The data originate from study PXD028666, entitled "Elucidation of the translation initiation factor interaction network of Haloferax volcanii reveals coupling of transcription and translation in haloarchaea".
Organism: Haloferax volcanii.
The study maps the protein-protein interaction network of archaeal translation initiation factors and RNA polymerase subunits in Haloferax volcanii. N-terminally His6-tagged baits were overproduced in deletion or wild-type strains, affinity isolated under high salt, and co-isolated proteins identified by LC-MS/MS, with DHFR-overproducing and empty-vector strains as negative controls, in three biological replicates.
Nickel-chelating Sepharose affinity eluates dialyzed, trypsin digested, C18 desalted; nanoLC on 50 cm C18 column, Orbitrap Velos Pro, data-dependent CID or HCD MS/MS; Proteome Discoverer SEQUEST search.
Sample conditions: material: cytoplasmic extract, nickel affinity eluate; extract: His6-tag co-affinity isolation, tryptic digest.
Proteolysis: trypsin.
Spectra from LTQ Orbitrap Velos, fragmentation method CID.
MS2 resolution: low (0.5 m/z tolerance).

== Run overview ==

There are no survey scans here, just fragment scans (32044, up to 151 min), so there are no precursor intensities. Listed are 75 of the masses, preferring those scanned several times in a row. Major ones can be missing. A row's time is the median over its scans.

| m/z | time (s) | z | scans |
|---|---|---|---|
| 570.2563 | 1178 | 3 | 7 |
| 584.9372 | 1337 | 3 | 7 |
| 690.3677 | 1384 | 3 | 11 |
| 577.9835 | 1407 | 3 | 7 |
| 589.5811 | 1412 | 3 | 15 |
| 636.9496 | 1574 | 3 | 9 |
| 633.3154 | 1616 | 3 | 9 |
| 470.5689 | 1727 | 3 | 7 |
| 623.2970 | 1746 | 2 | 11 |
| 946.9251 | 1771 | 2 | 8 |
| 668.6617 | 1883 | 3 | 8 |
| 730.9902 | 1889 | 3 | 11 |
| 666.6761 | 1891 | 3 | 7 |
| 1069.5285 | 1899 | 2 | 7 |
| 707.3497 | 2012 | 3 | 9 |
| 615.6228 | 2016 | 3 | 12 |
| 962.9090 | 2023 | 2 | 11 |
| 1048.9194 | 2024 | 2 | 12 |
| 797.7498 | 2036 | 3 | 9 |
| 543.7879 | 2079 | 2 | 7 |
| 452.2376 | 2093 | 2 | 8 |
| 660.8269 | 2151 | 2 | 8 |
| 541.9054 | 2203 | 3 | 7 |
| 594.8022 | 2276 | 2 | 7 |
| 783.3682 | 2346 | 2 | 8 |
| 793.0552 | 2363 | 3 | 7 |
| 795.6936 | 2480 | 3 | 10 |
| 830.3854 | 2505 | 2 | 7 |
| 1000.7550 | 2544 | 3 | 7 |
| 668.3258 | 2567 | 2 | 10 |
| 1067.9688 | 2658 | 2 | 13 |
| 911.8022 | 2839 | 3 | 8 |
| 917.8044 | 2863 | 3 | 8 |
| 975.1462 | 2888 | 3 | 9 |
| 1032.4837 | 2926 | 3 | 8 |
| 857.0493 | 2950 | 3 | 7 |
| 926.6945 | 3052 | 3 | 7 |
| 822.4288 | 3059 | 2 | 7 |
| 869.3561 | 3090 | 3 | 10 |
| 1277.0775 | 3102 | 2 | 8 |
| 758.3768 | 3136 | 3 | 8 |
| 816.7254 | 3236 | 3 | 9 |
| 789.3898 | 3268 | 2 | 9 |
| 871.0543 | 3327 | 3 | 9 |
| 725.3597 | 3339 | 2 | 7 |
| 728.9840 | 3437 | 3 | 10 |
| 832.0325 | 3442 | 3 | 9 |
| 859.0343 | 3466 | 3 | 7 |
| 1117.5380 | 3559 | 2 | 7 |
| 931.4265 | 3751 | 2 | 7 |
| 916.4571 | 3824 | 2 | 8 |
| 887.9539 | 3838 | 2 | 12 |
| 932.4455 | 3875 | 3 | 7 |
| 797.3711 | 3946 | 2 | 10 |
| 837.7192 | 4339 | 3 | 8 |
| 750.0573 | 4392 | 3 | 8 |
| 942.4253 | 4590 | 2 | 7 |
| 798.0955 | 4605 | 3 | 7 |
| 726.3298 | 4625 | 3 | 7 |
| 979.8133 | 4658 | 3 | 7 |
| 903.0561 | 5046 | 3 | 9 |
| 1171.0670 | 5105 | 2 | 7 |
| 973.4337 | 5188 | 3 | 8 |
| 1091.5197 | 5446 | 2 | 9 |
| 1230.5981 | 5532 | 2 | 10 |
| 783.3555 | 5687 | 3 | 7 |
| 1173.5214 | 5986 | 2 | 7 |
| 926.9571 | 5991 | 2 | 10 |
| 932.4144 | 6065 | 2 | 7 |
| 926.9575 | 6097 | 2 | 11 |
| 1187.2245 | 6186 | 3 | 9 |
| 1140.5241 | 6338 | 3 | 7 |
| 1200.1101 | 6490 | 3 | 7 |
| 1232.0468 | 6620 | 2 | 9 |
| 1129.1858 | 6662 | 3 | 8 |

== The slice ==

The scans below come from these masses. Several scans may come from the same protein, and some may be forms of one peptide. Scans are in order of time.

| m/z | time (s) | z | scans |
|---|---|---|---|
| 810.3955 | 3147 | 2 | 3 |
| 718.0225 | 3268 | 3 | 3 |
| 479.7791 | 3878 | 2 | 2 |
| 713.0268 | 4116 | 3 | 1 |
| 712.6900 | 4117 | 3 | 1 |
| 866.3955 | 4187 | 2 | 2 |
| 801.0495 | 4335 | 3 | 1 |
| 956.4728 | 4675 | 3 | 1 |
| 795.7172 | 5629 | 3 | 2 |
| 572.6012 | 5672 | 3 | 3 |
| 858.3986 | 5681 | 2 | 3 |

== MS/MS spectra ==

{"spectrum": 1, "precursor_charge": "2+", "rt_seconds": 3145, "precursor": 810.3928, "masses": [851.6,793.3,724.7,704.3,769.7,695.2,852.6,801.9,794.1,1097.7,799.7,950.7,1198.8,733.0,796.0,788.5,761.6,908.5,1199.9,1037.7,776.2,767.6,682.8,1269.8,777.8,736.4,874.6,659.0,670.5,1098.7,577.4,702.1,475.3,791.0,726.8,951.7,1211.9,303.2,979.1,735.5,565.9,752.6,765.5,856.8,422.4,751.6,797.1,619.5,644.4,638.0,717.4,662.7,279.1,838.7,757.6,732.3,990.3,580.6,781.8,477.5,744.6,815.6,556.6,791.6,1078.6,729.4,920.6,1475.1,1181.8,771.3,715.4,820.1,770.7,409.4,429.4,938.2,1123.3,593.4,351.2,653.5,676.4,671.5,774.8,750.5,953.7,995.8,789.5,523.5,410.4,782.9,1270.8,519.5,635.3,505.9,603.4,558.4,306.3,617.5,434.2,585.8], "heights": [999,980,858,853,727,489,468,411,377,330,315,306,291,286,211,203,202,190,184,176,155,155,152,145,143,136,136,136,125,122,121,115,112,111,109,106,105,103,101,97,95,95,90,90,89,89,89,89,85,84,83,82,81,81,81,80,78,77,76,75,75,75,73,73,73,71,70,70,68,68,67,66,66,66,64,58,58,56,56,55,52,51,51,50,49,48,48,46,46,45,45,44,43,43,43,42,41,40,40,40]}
Assignment: VNHATFVPETDAYR, 99%
Marked peaks:
- y3, 409.4
- y7, 851.6
- y8, 950.7
- y9, 1097.7
- y10, 1198.8
- y11, 1269.8
- y12(2+), 704.3
- b3, 351.2
- b4, 422.4
- b5, 523.5
- b6, 670.5
- b7, 769.7
- b11, 1211.9
- y6-H2O, 736.4
- y10-NH3, 1181.8
- y12-H2O(2+), 695.2
- b6-NH3, 653.5
- b7-H2O, 751.6
- b7-NH3, 752.6
- p-H2O(2+), 801.9
- b6 isotope, 671.5
- b7 isotope, 770.7
- y7 isotope, 852.6
- y8 isotope, 951.7
- y9 isotope, 1098.7
- y10 isotope, 1199.9
- y11 isotope, 1270.8

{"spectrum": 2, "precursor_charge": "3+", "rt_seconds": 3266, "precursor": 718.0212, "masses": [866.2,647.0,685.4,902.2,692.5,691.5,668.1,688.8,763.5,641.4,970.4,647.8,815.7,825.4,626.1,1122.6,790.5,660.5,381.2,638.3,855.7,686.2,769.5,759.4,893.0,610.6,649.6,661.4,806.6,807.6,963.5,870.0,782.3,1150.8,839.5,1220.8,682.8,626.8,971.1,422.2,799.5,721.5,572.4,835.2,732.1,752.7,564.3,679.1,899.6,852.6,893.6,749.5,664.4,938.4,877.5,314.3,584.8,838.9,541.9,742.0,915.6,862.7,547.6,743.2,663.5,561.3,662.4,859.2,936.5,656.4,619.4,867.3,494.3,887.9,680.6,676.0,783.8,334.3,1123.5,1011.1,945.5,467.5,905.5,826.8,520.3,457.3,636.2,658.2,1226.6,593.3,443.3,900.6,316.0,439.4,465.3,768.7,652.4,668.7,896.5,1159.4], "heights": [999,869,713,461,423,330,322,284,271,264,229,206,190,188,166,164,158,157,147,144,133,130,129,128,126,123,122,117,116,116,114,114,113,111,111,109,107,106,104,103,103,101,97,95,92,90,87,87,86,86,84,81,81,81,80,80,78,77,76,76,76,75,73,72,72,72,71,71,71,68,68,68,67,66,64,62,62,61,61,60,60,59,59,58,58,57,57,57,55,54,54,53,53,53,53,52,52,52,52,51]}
Compared with scan 1, the neutral mass is about 532.27 Da heavier. The peaks in common include that scan's b4 and b7. Moved by the same mass, divided by the ion's charge: that scan's y12(2+) to 970.4 (y17(2+) here).
Assignment: VNHATFVPETDAYRGM(ox)ISK, 85%
Marked peaks:
- y4, 494.3
- y12(2+), 692.5
- y13(2+), 742.0
- y14(2+), 815.7
- y15(2+), 866.2
- y17(2+), 970.4
- y17(3+), 647.0
- y18(3+), 685.4
- b4, 422.2
- b7, 769.5

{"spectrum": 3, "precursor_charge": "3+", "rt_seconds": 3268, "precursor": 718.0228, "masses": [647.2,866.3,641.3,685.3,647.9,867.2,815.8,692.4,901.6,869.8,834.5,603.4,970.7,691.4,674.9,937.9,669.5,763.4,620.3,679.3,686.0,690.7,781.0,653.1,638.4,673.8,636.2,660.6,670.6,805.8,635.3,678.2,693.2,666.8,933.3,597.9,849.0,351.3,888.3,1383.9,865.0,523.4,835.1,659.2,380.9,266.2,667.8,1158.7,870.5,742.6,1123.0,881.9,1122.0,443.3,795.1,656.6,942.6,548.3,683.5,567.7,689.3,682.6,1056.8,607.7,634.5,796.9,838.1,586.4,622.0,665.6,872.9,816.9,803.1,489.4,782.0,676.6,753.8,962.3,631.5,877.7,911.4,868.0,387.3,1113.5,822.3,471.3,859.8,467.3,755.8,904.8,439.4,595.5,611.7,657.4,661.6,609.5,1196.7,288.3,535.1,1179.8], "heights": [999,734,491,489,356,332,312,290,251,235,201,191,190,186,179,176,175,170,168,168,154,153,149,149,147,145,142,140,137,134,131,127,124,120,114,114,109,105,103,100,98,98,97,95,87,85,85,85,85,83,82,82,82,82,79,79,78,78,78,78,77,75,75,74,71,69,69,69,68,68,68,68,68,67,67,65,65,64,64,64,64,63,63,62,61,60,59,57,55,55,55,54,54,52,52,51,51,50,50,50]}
The same precursor as scan 2 and at about the same time. The peaks in common include that scan's y12(2+), y14(2+), y17(3+) and y18(3+).
Assignment: VNHATFVPETDAYRGM(ox)ISK, 85%
Marked peaks:
- y8(2+), 471.3
- y12(2+), 692.4
- y14(2+), 815.8
- y16(2+), 901.6
- y17(3+), 647.2
- y18(3+), 685.3
- b3, 351.3
- b5, 523.4
- b18(3+), 669.5
- y15(2+) or b8, 866.3

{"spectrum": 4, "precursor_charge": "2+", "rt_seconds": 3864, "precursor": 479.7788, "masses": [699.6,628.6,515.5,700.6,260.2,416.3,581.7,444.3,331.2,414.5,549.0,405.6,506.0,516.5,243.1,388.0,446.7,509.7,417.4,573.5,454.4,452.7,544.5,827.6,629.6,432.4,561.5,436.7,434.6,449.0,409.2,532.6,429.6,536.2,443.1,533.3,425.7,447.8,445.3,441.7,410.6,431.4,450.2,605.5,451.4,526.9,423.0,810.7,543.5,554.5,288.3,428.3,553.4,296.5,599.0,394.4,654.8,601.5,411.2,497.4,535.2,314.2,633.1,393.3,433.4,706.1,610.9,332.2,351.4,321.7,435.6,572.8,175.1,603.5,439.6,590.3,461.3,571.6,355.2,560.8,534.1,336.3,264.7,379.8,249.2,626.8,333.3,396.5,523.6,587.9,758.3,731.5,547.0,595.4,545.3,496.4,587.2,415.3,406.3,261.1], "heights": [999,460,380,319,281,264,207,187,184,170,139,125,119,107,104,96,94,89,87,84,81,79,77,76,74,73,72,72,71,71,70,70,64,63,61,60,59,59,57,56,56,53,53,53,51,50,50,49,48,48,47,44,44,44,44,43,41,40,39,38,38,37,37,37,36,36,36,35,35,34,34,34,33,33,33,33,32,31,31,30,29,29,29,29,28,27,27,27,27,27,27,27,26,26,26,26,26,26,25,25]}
Assignment: MQAIVQLR, 99%
Marked peaks:
- y2, 288.3
- y3, 416.3
- y4, 515.5
- y5, 628.6
- y6, 699.6
- y7, 827.6
- y7(2+), 414.5
- b2, 260.2
- b3, 331.2
- b4, 444.3
- b2-NH3, 243.1
- y3 isotope, 417.4
- b4 isotope, 445.3
- y4 isotope, 516.5
- y5 isotope, 629.6
- y6 isotope, 700.6

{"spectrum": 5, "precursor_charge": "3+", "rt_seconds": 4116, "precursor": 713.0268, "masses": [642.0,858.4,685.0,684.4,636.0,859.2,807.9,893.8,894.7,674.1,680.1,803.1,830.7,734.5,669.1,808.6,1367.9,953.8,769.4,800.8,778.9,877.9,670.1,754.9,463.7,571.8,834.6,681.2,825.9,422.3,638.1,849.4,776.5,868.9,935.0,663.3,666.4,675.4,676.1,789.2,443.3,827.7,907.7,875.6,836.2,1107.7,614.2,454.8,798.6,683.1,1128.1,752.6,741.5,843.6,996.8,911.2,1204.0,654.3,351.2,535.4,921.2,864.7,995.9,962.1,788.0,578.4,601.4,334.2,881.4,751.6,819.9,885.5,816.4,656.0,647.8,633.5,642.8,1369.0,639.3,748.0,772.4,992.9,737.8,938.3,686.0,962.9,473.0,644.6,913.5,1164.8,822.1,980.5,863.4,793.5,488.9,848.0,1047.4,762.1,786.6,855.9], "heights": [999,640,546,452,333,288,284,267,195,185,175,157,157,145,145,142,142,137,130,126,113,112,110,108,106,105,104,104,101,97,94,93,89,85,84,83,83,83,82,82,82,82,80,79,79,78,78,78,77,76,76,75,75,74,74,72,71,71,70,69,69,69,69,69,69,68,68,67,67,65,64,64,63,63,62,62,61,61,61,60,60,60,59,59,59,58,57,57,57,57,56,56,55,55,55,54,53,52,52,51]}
Assignment: VNHATFVPETDAYRGMISK picked at isotope +1, 99%
Marked peaks:
- y5, 535.4
- y10(2+), 571.8
- y11(2+), 636.0
- y12(2+), 684.4
- y14(2+), 807.9
- y15(2+), 858.4
- y16(2+), 893.8
- y17(2+), 962.1
- b3, 351.2
- b4, 422.3
- b7, 769.4
- b3-NH3, 334.2
- b12(2+) or y17(3+), 642.0

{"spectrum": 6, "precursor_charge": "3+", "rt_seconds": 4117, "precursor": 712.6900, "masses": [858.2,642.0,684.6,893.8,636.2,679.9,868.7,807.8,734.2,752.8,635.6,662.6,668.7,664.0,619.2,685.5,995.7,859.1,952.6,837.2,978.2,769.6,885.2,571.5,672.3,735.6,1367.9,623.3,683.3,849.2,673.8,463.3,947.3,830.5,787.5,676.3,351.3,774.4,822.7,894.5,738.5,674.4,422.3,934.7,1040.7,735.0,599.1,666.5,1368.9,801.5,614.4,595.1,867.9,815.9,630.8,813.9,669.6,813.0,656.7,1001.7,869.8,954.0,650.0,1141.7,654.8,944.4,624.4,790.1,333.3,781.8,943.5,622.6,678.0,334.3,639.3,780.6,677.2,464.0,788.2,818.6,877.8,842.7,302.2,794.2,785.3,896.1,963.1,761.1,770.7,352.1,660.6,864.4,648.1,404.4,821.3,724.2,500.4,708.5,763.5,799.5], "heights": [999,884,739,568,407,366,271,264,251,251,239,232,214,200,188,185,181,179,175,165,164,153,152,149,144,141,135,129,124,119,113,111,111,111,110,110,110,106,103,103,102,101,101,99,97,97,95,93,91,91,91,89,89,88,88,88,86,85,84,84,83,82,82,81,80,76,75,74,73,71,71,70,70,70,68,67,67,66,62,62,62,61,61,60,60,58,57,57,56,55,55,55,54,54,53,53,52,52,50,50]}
Against scan 2, the neutral mass is about 15.99 Da lighter. Recurring here: scan 2's b4 and b7. Moved by the same mass, divided by the ion's charge: scan 2's y12(2+) to 684.6, y13(2+) to 734.2, y14(2+) to 807.8, y15(2+) to 858.2, y18(3+) to 679.9.
Assignment: VNHATFVPETDAYRGMISK, 99%
Marked peaks:
- y8(2+), 463.3
- y10, 1141.7
- y10(2+), 571.5
- y11(2+), 636.2
- y12(2+), 684.6
- y13(2+), 734.2
- y14(2+), 807.8
- y15(2+), 858.2
- y16(2+), 893.8
- y18(3+), 679.9
- b3, 351.3
- b4, 422.3
- b7, 769.6
- b14(2+), 801.5
- b18(2+), 995.7
- b3-H2O, 333.3
- b4-H2O, 404.4
- b12(2+) or y17(3+), 642.0
- b7 isotope, 770.7

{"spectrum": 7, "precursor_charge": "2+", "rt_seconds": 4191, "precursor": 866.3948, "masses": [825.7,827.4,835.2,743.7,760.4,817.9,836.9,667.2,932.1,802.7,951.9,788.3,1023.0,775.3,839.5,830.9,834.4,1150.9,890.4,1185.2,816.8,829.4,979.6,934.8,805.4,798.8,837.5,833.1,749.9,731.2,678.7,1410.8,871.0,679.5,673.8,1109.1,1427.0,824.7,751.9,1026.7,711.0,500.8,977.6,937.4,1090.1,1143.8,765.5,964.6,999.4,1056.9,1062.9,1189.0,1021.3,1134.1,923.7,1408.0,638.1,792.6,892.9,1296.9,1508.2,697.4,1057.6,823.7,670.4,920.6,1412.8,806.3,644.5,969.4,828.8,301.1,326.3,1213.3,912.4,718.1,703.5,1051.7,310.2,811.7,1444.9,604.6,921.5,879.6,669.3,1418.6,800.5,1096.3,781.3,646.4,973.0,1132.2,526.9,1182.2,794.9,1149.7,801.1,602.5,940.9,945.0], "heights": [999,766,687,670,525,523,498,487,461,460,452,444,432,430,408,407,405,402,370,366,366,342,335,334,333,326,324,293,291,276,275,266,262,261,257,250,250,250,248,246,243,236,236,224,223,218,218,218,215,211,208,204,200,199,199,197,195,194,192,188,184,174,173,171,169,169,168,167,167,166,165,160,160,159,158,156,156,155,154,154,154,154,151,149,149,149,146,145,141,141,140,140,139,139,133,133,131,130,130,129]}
Assignment: HSTEQIDELLEDM(ox)R, 90%
Marked peaks:
- y6, 792.6
- b3, 326.3
- b12, 1410.8

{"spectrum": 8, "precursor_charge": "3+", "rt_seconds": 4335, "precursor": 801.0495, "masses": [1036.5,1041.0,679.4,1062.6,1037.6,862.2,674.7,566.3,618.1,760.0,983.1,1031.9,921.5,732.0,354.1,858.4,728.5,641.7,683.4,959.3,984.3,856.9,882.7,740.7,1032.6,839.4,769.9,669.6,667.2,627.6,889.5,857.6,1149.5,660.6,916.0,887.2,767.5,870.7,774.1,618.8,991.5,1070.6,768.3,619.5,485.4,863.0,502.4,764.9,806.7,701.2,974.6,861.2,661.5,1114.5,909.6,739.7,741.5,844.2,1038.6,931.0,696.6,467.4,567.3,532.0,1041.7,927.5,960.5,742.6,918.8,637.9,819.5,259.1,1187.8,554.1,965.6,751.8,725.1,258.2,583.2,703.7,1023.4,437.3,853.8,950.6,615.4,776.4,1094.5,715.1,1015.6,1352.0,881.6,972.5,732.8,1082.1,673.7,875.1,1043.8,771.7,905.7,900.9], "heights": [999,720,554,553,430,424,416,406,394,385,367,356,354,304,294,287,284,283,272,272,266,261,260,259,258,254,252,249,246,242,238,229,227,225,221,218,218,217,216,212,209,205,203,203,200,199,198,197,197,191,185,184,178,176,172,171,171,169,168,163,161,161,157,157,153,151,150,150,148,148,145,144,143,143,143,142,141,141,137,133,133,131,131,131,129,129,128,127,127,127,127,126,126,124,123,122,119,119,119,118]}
Assignment: EGGQLGKHSTEQIDELLEDM(ox)R, 99%
Marked peaks:
- y3, 437.3
- y4, 566.3
- y5, 679.4
- y7, 921.5
- y8, 1036.5
- y9, 1149.5
- y16(2+), 959.3
- y17(2+), 1015.6
- b5, 485.4
- b13(2+), 683.4
- b16(2+), 862.2
- b17(2+), 918.8
- b18(2+), 983.1
- b19(2+), 1041.0
- b12-H2O(2+), 618.1
- b13-H2O(2+), 674.7
- b14-H2O(2+), 732.0
- y4 isotope, 567.3
- y8 isotope, 1037.6

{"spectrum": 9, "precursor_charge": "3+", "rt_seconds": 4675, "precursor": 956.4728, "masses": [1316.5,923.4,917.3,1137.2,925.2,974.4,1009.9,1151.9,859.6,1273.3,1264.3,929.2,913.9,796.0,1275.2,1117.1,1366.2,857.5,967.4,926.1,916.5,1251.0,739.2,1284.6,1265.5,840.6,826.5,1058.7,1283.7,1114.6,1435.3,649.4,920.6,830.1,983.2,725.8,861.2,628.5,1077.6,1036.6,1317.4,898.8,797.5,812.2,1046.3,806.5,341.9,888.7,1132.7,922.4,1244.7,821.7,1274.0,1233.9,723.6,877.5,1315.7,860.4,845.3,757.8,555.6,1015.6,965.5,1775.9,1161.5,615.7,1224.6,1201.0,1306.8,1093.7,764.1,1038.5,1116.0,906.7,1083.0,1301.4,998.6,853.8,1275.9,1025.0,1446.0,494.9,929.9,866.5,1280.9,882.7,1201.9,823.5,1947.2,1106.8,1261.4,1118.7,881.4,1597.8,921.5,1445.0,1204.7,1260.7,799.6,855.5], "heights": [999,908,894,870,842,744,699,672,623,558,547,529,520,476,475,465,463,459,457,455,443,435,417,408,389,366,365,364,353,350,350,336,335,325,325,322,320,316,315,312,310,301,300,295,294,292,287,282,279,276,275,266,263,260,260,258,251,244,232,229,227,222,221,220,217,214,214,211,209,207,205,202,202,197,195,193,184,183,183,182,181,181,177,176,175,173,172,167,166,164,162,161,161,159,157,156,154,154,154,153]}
Relative to scan 8, the neutral mass is about 466.27 Da heavier. Shared peaks include scan 8's y8 and y17(2+). Moved by the same mass, divided by the ion's charge: that scan's b13(2+) to 916.5 (b17(2+) here), b17(2+) to 1151.9 (b21(2+) here), b19(2+) to 1274.0 (b23(2+) here).
Assignment: HVTKEGGQ(deam)LGKHSTEQIDELLEDM(ox)R, 60%; or HVTKEGGQLGKHSTEQIDELLEDM(ox)R picked at isotope +1, 15%
A deamidated peptide is hard to tell from a heavier isotope of the unmodified one.
Marked peaks (first sequence):
- y8, 1036.6
- y14(2+), 866.5
- y17(2+), 1015.6
- y20(2+), 1137.2
- y23(2+), 1316.5
- b15(2+), 796.0
- b17(2+), 916.5
- b18(2+), 974.4
- b19(2+), 1038.5
- b21(2+), 1151.9
- b23(2+), 1274.0
- b11-H2O, 1118.7

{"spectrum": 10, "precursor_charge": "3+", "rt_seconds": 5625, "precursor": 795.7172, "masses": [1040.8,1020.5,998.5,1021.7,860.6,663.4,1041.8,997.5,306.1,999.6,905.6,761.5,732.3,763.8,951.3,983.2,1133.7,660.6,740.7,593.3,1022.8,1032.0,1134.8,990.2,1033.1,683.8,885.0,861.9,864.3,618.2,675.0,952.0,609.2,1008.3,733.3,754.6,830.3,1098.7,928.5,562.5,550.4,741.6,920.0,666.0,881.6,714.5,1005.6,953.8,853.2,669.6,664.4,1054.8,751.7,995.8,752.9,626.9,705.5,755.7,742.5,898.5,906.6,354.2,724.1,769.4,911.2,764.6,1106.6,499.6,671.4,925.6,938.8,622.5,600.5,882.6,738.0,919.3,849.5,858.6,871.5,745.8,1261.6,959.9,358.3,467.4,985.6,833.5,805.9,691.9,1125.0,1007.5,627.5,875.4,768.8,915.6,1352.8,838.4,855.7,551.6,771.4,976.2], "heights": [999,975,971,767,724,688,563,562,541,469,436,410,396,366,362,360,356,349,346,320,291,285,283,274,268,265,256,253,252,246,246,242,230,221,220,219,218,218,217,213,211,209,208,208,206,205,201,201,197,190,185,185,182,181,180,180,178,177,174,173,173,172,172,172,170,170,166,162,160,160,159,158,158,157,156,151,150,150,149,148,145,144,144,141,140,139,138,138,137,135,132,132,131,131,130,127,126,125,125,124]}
Against scan 8, the neutral mass is about 16.00 Da lighter. Recurring here: that scan's b16(2+), b18(2+) and b19(2+). Moved by the same mass: that scan's y4 to 550.4, y5 to 663.4, y7 to 905.6, y8 to 1020.5, y9 to 1133.7.
Assignment: EGGQLGKHSTEQIDELLEDMR, 99%
Marked peaks:
- y2, 306.1
- y4, 550.4
- y5, 663.4
- y7, 905.6
- y8, 1020.5
- y9, 1133.7
- y10, 1261.6
- y14(2+), 858.6
- y16(2+), 951.3
- y17(2+), 1007.5
- b12(2+), 626.9
- b14(2+), 740.7
- b16(2+), 861.9
- b18(2+), 983.2
- b19(2+), 1040.8
- b4-H2O, 354.2
- b5-H2O, 467.4
- y5 isotope, 664.4
- y7 isotope, 906.6
- y8 isotope, 1021.7
- y9 isotope, 1134.8

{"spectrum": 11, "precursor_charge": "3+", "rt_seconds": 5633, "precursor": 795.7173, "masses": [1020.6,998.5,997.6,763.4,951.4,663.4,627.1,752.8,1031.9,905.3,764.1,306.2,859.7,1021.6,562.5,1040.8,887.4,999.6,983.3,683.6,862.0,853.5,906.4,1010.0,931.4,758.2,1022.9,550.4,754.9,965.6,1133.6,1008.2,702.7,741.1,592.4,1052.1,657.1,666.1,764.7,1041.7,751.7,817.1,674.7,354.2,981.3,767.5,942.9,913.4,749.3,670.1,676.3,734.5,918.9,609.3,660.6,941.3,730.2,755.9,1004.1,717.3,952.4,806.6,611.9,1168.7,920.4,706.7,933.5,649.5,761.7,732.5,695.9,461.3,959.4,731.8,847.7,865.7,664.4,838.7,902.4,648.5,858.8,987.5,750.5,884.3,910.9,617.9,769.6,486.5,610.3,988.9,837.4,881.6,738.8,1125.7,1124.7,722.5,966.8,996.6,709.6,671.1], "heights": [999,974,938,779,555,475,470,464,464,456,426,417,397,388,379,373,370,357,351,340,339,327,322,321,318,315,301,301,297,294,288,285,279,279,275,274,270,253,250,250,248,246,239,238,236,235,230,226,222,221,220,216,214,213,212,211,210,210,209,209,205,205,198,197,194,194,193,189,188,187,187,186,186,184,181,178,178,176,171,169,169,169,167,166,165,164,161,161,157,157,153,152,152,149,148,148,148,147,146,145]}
Same precursor as scan 10 and at about the same time. Shared peaks include that scan's y2, y4, y5, y7, y8, y9, y14(2+) and y16(2+).
Assignment: EGGQLGKHSTEQIDELLEDMR, 99%
Marked peaks:
- y2, 306.2
- y4, 550.4
- y5, 663.4
- y7, 905.3
- y8, 1020.6
- y9, 1133.6
- y11(2+), 695.9
- y14(2+), 858.8
- y16(2+), 951.4
- y20(3+), 752.8
- b11, 1124.7
- b12(2+), 627.1
- b13(2+), 683.6
- b14(2+), 741.1
- b16(2+), 862.0
- b18(2+), 983.3
- b19(2+), 1040.8
- b4-H2O, 354.2
- y5 isotope, 664.4
- y7 isotope, 906.4
- y8 isotope, 1021.6

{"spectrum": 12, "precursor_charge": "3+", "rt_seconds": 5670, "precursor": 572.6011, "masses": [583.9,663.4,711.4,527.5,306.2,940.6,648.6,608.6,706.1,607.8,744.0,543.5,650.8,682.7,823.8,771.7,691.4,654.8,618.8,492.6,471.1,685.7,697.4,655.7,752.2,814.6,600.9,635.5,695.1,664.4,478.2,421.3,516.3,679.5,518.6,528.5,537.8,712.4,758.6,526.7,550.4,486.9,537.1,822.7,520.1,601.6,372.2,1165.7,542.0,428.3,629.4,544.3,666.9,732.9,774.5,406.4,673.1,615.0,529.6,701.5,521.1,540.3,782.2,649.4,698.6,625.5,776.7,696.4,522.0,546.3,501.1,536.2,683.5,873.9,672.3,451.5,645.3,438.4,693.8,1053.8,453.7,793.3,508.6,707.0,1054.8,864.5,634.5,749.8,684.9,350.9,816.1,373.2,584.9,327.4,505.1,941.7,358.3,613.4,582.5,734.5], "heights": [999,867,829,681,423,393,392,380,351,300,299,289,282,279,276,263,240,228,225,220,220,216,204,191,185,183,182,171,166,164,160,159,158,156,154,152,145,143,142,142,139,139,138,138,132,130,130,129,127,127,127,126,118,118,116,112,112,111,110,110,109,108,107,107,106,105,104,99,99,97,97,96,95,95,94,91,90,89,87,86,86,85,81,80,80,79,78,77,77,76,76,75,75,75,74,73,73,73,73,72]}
Compared with scan 10, this peptide measures about 669.35 Da lighter. Recurring here: that scan's y2, y4 and y5. Moved by the same mass, divided by the ion's charge: scan 10's b14(2+) to 406.4 (b7(2+) here), b16(2+) to 527.5 (b9(2+) here), b18(2+) to 648.6 (b11(2+) here), b19(2+) to 706.1 (b12(2+) here).
Assignment: HSTEQIDELLEDMR, 99%
Marked peaks:
- y2, 306.2
- y3, 421.3
- y4, 550.4
- y5, 663.4
- y6, 776.7
- b7(2+), 406.4
- b8, 940.6
- b8(2+), 471.1
- b9(2+), 527.5
- b10(2+), 583.9
- b11(2+), 648.6
- b12(2+), 706.1
- b13(2+), 771.7
- y5 isotope, 664.4
- b8 isotope, 941.7

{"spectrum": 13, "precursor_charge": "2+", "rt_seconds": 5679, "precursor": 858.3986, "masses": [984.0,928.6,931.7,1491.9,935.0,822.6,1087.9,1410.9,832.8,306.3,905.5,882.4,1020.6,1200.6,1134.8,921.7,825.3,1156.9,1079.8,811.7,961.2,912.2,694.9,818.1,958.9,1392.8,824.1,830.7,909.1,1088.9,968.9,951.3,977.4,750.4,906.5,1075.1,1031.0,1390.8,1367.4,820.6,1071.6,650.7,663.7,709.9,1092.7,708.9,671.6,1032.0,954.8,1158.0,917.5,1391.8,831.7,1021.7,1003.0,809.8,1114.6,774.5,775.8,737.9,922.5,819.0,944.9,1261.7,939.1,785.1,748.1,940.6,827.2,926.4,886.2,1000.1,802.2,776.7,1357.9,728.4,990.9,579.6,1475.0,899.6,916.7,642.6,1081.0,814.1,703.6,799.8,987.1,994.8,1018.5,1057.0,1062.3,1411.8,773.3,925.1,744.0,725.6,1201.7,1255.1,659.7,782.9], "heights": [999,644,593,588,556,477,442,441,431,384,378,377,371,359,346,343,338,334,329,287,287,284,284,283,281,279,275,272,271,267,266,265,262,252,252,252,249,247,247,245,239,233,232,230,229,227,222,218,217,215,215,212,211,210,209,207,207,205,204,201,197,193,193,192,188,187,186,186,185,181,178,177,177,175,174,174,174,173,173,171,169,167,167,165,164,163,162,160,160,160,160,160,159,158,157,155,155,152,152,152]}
Compared with scan 10, this peptide measures about 669.35 Da lighter. The peaks in common include scan 10's y2, y7, y8 and y10.
Assignment: HSTEQIDELLEDMR, 90%
Marked peaks:
- y2, 306.3
- y7, 905.5
- y8, 1020.6
- y10, 1261.7
- y11, 1390.8
- y12, 1491.9
- b7, 811.7
- b8, 940.6
- b12, 1410.9
- b12-H2O, 1392.8
- y7 isotope, 906.5
- y8 isotope, 1021.7
- y11 isotope, 1391.8
- b12 isotope, 1411.8

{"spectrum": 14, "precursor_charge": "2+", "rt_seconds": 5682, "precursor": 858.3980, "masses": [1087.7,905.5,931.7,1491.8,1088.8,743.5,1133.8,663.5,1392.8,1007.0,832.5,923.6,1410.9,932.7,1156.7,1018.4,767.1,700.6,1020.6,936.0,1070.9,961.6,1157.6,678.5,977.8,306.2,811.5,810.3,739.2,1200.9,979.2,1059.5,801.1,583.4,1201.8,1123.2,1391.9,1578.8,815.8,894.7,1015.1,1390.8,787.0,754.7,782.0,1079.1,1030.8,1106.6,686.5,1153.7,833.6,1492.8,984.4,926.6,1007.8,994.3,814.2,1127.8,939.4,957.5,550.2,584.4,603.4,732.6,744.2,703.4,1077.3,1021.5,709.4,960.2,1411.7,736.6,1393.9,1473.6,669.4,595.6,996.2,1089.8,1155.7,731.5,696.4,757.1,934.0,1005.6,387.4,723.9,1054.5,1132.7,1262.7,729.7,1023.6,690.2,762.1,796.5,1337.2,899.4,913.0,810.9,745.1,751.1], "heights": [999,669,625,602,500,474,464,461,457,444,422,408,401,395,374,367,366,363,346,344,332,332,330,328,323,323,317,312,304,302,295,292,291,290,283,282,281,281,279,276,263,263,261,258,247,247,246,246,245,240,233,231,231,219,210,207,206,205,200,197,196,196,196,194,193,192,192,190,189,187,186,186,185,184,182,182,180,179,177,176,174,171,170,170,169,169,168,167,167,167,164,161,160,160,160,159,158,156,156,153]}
The same neutral mass as scan 12, in a different charge state and at about the same time. The peaks in common include scan 12's y2, y4 and y5.
Assignment: HSTEQIDELLEDMR, 99%
Marked peaks:
- y2, 306.2
- y4, 550.2
- y5, 663.5
- y7, 905.5
- y8, 1020.6
- y9, 1133.8
- y11, 1390.8
- y12, 1491.8
- y13, 1578.8
- b5, 583.4
- b6, 696.4
- b7, 811.5
- b12, 1410.9
- b6-H2O, 678.5
- b12-H2O, 1392.8
- y8 isotope, 1021.5
- y11 isotope, 1391.9
- b12-H2O isotope, 1393.9
- y12 isotope, 1492.8

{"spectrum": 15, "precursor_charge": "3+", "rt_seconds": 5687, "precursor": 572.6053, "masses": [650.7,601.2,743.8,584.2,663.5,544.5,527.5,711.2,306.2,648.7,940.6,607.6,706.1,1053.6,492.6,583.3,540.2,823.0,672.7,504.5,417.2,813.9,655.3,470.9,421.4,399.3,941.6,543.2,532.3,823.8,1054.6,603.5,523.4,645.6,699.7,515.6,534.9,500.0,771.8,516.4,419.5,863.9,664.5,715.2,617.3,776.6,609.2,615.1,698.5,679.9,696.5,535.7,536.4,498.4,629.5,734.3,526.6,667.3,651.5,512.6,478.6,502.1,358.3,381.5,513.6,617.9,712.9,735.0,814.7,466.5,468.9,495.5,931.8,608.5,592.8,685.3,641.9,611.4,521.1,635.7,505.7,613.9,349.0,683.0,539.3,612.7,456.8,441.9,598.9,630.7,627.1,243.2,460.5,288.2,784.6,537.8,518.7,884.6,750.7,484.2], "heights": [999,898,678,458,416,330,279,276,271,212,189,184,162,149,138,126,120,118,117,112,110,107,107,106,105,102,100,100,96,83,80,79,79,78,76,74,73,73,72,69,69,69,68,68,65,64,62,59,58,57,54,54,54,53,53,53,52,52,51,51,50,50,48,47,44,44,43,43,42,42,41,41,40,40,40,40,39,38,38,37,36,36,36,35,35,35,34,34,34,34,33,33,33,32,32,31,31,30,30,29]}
The same precursor as scan 12 and at about the same time. The peaks in common include that scan's b9(2+), b10(2+), b11(2+), b12(2+), y2, y3, y5 and y6.
Assignment: HSTEQIDELLEDMR, 75%
Marked peaks:
- y2, 306.2
- y3, 421.4
- y5, 663.5
- y6, 776.6
- b5, 583.3
- b6, 696.5
- b8, 940.6
- b8(2+), 470.9
- b9, 1053.6
- b9(2+), 527.5
- b10(2+), 584.2
- b11(2+), 648.7
- b12(2+), 706.1
- y4-H2O, 532.3
- y5 isotope, 664.5
- b8 isotope, 941.6
- b9 isotope, 1054.6

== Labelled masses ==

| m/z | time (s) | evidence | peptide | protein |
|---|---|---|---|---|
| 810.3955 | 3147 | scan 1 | VNHATFVPETDAYR | rpl30 |
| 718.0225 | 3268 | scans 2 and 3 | VNHATFVPETDAYRGM(ox)ISK | rpl30 |
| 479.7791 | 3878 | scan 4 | MQAIVQLR | rpl30 |
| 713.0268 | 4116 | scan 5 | VNHATFVPETDAYRGMISK picked at isotope +1 | rpl30 |
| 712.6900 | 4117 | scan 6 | VNHATFVPETDAYRGMISK | rpl30 |
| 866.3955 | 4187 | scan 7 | HSTEQIDELLEDM(ox)R | rpl30 |
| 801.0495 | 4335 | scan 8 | EGGQLGKHSTEQIDELLEDM(ox)R | rpl30 |
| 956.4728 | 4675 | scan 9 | HVTKEGGQ(deam)LGKHSTEQIDELLEDM(ox)R (uncertain) | rpl30, if the peptide is right |
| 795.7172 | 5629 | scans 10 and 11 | EGGQLGKHSTEQIDELLEDMR | rpl30 |
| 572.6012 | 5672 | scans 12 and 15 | HSTEQIDELLEDMR | rpl30 |
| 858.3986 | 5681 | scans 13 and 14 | HSTEQIDELLEDMR | rpl30 |

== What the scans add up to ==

- Scans 1, 2, 3, 4, 5, 6, 7, 8, 10, 11, 12, 13 and 14: 5 peptides of Large ribosomal subunit protein uL30 (rpl30, A0A8T5CUY6). These scans cover residues 1-8, 29-47 and 134-154 of its 154 residues. Scans 9 and 15 may belong here too.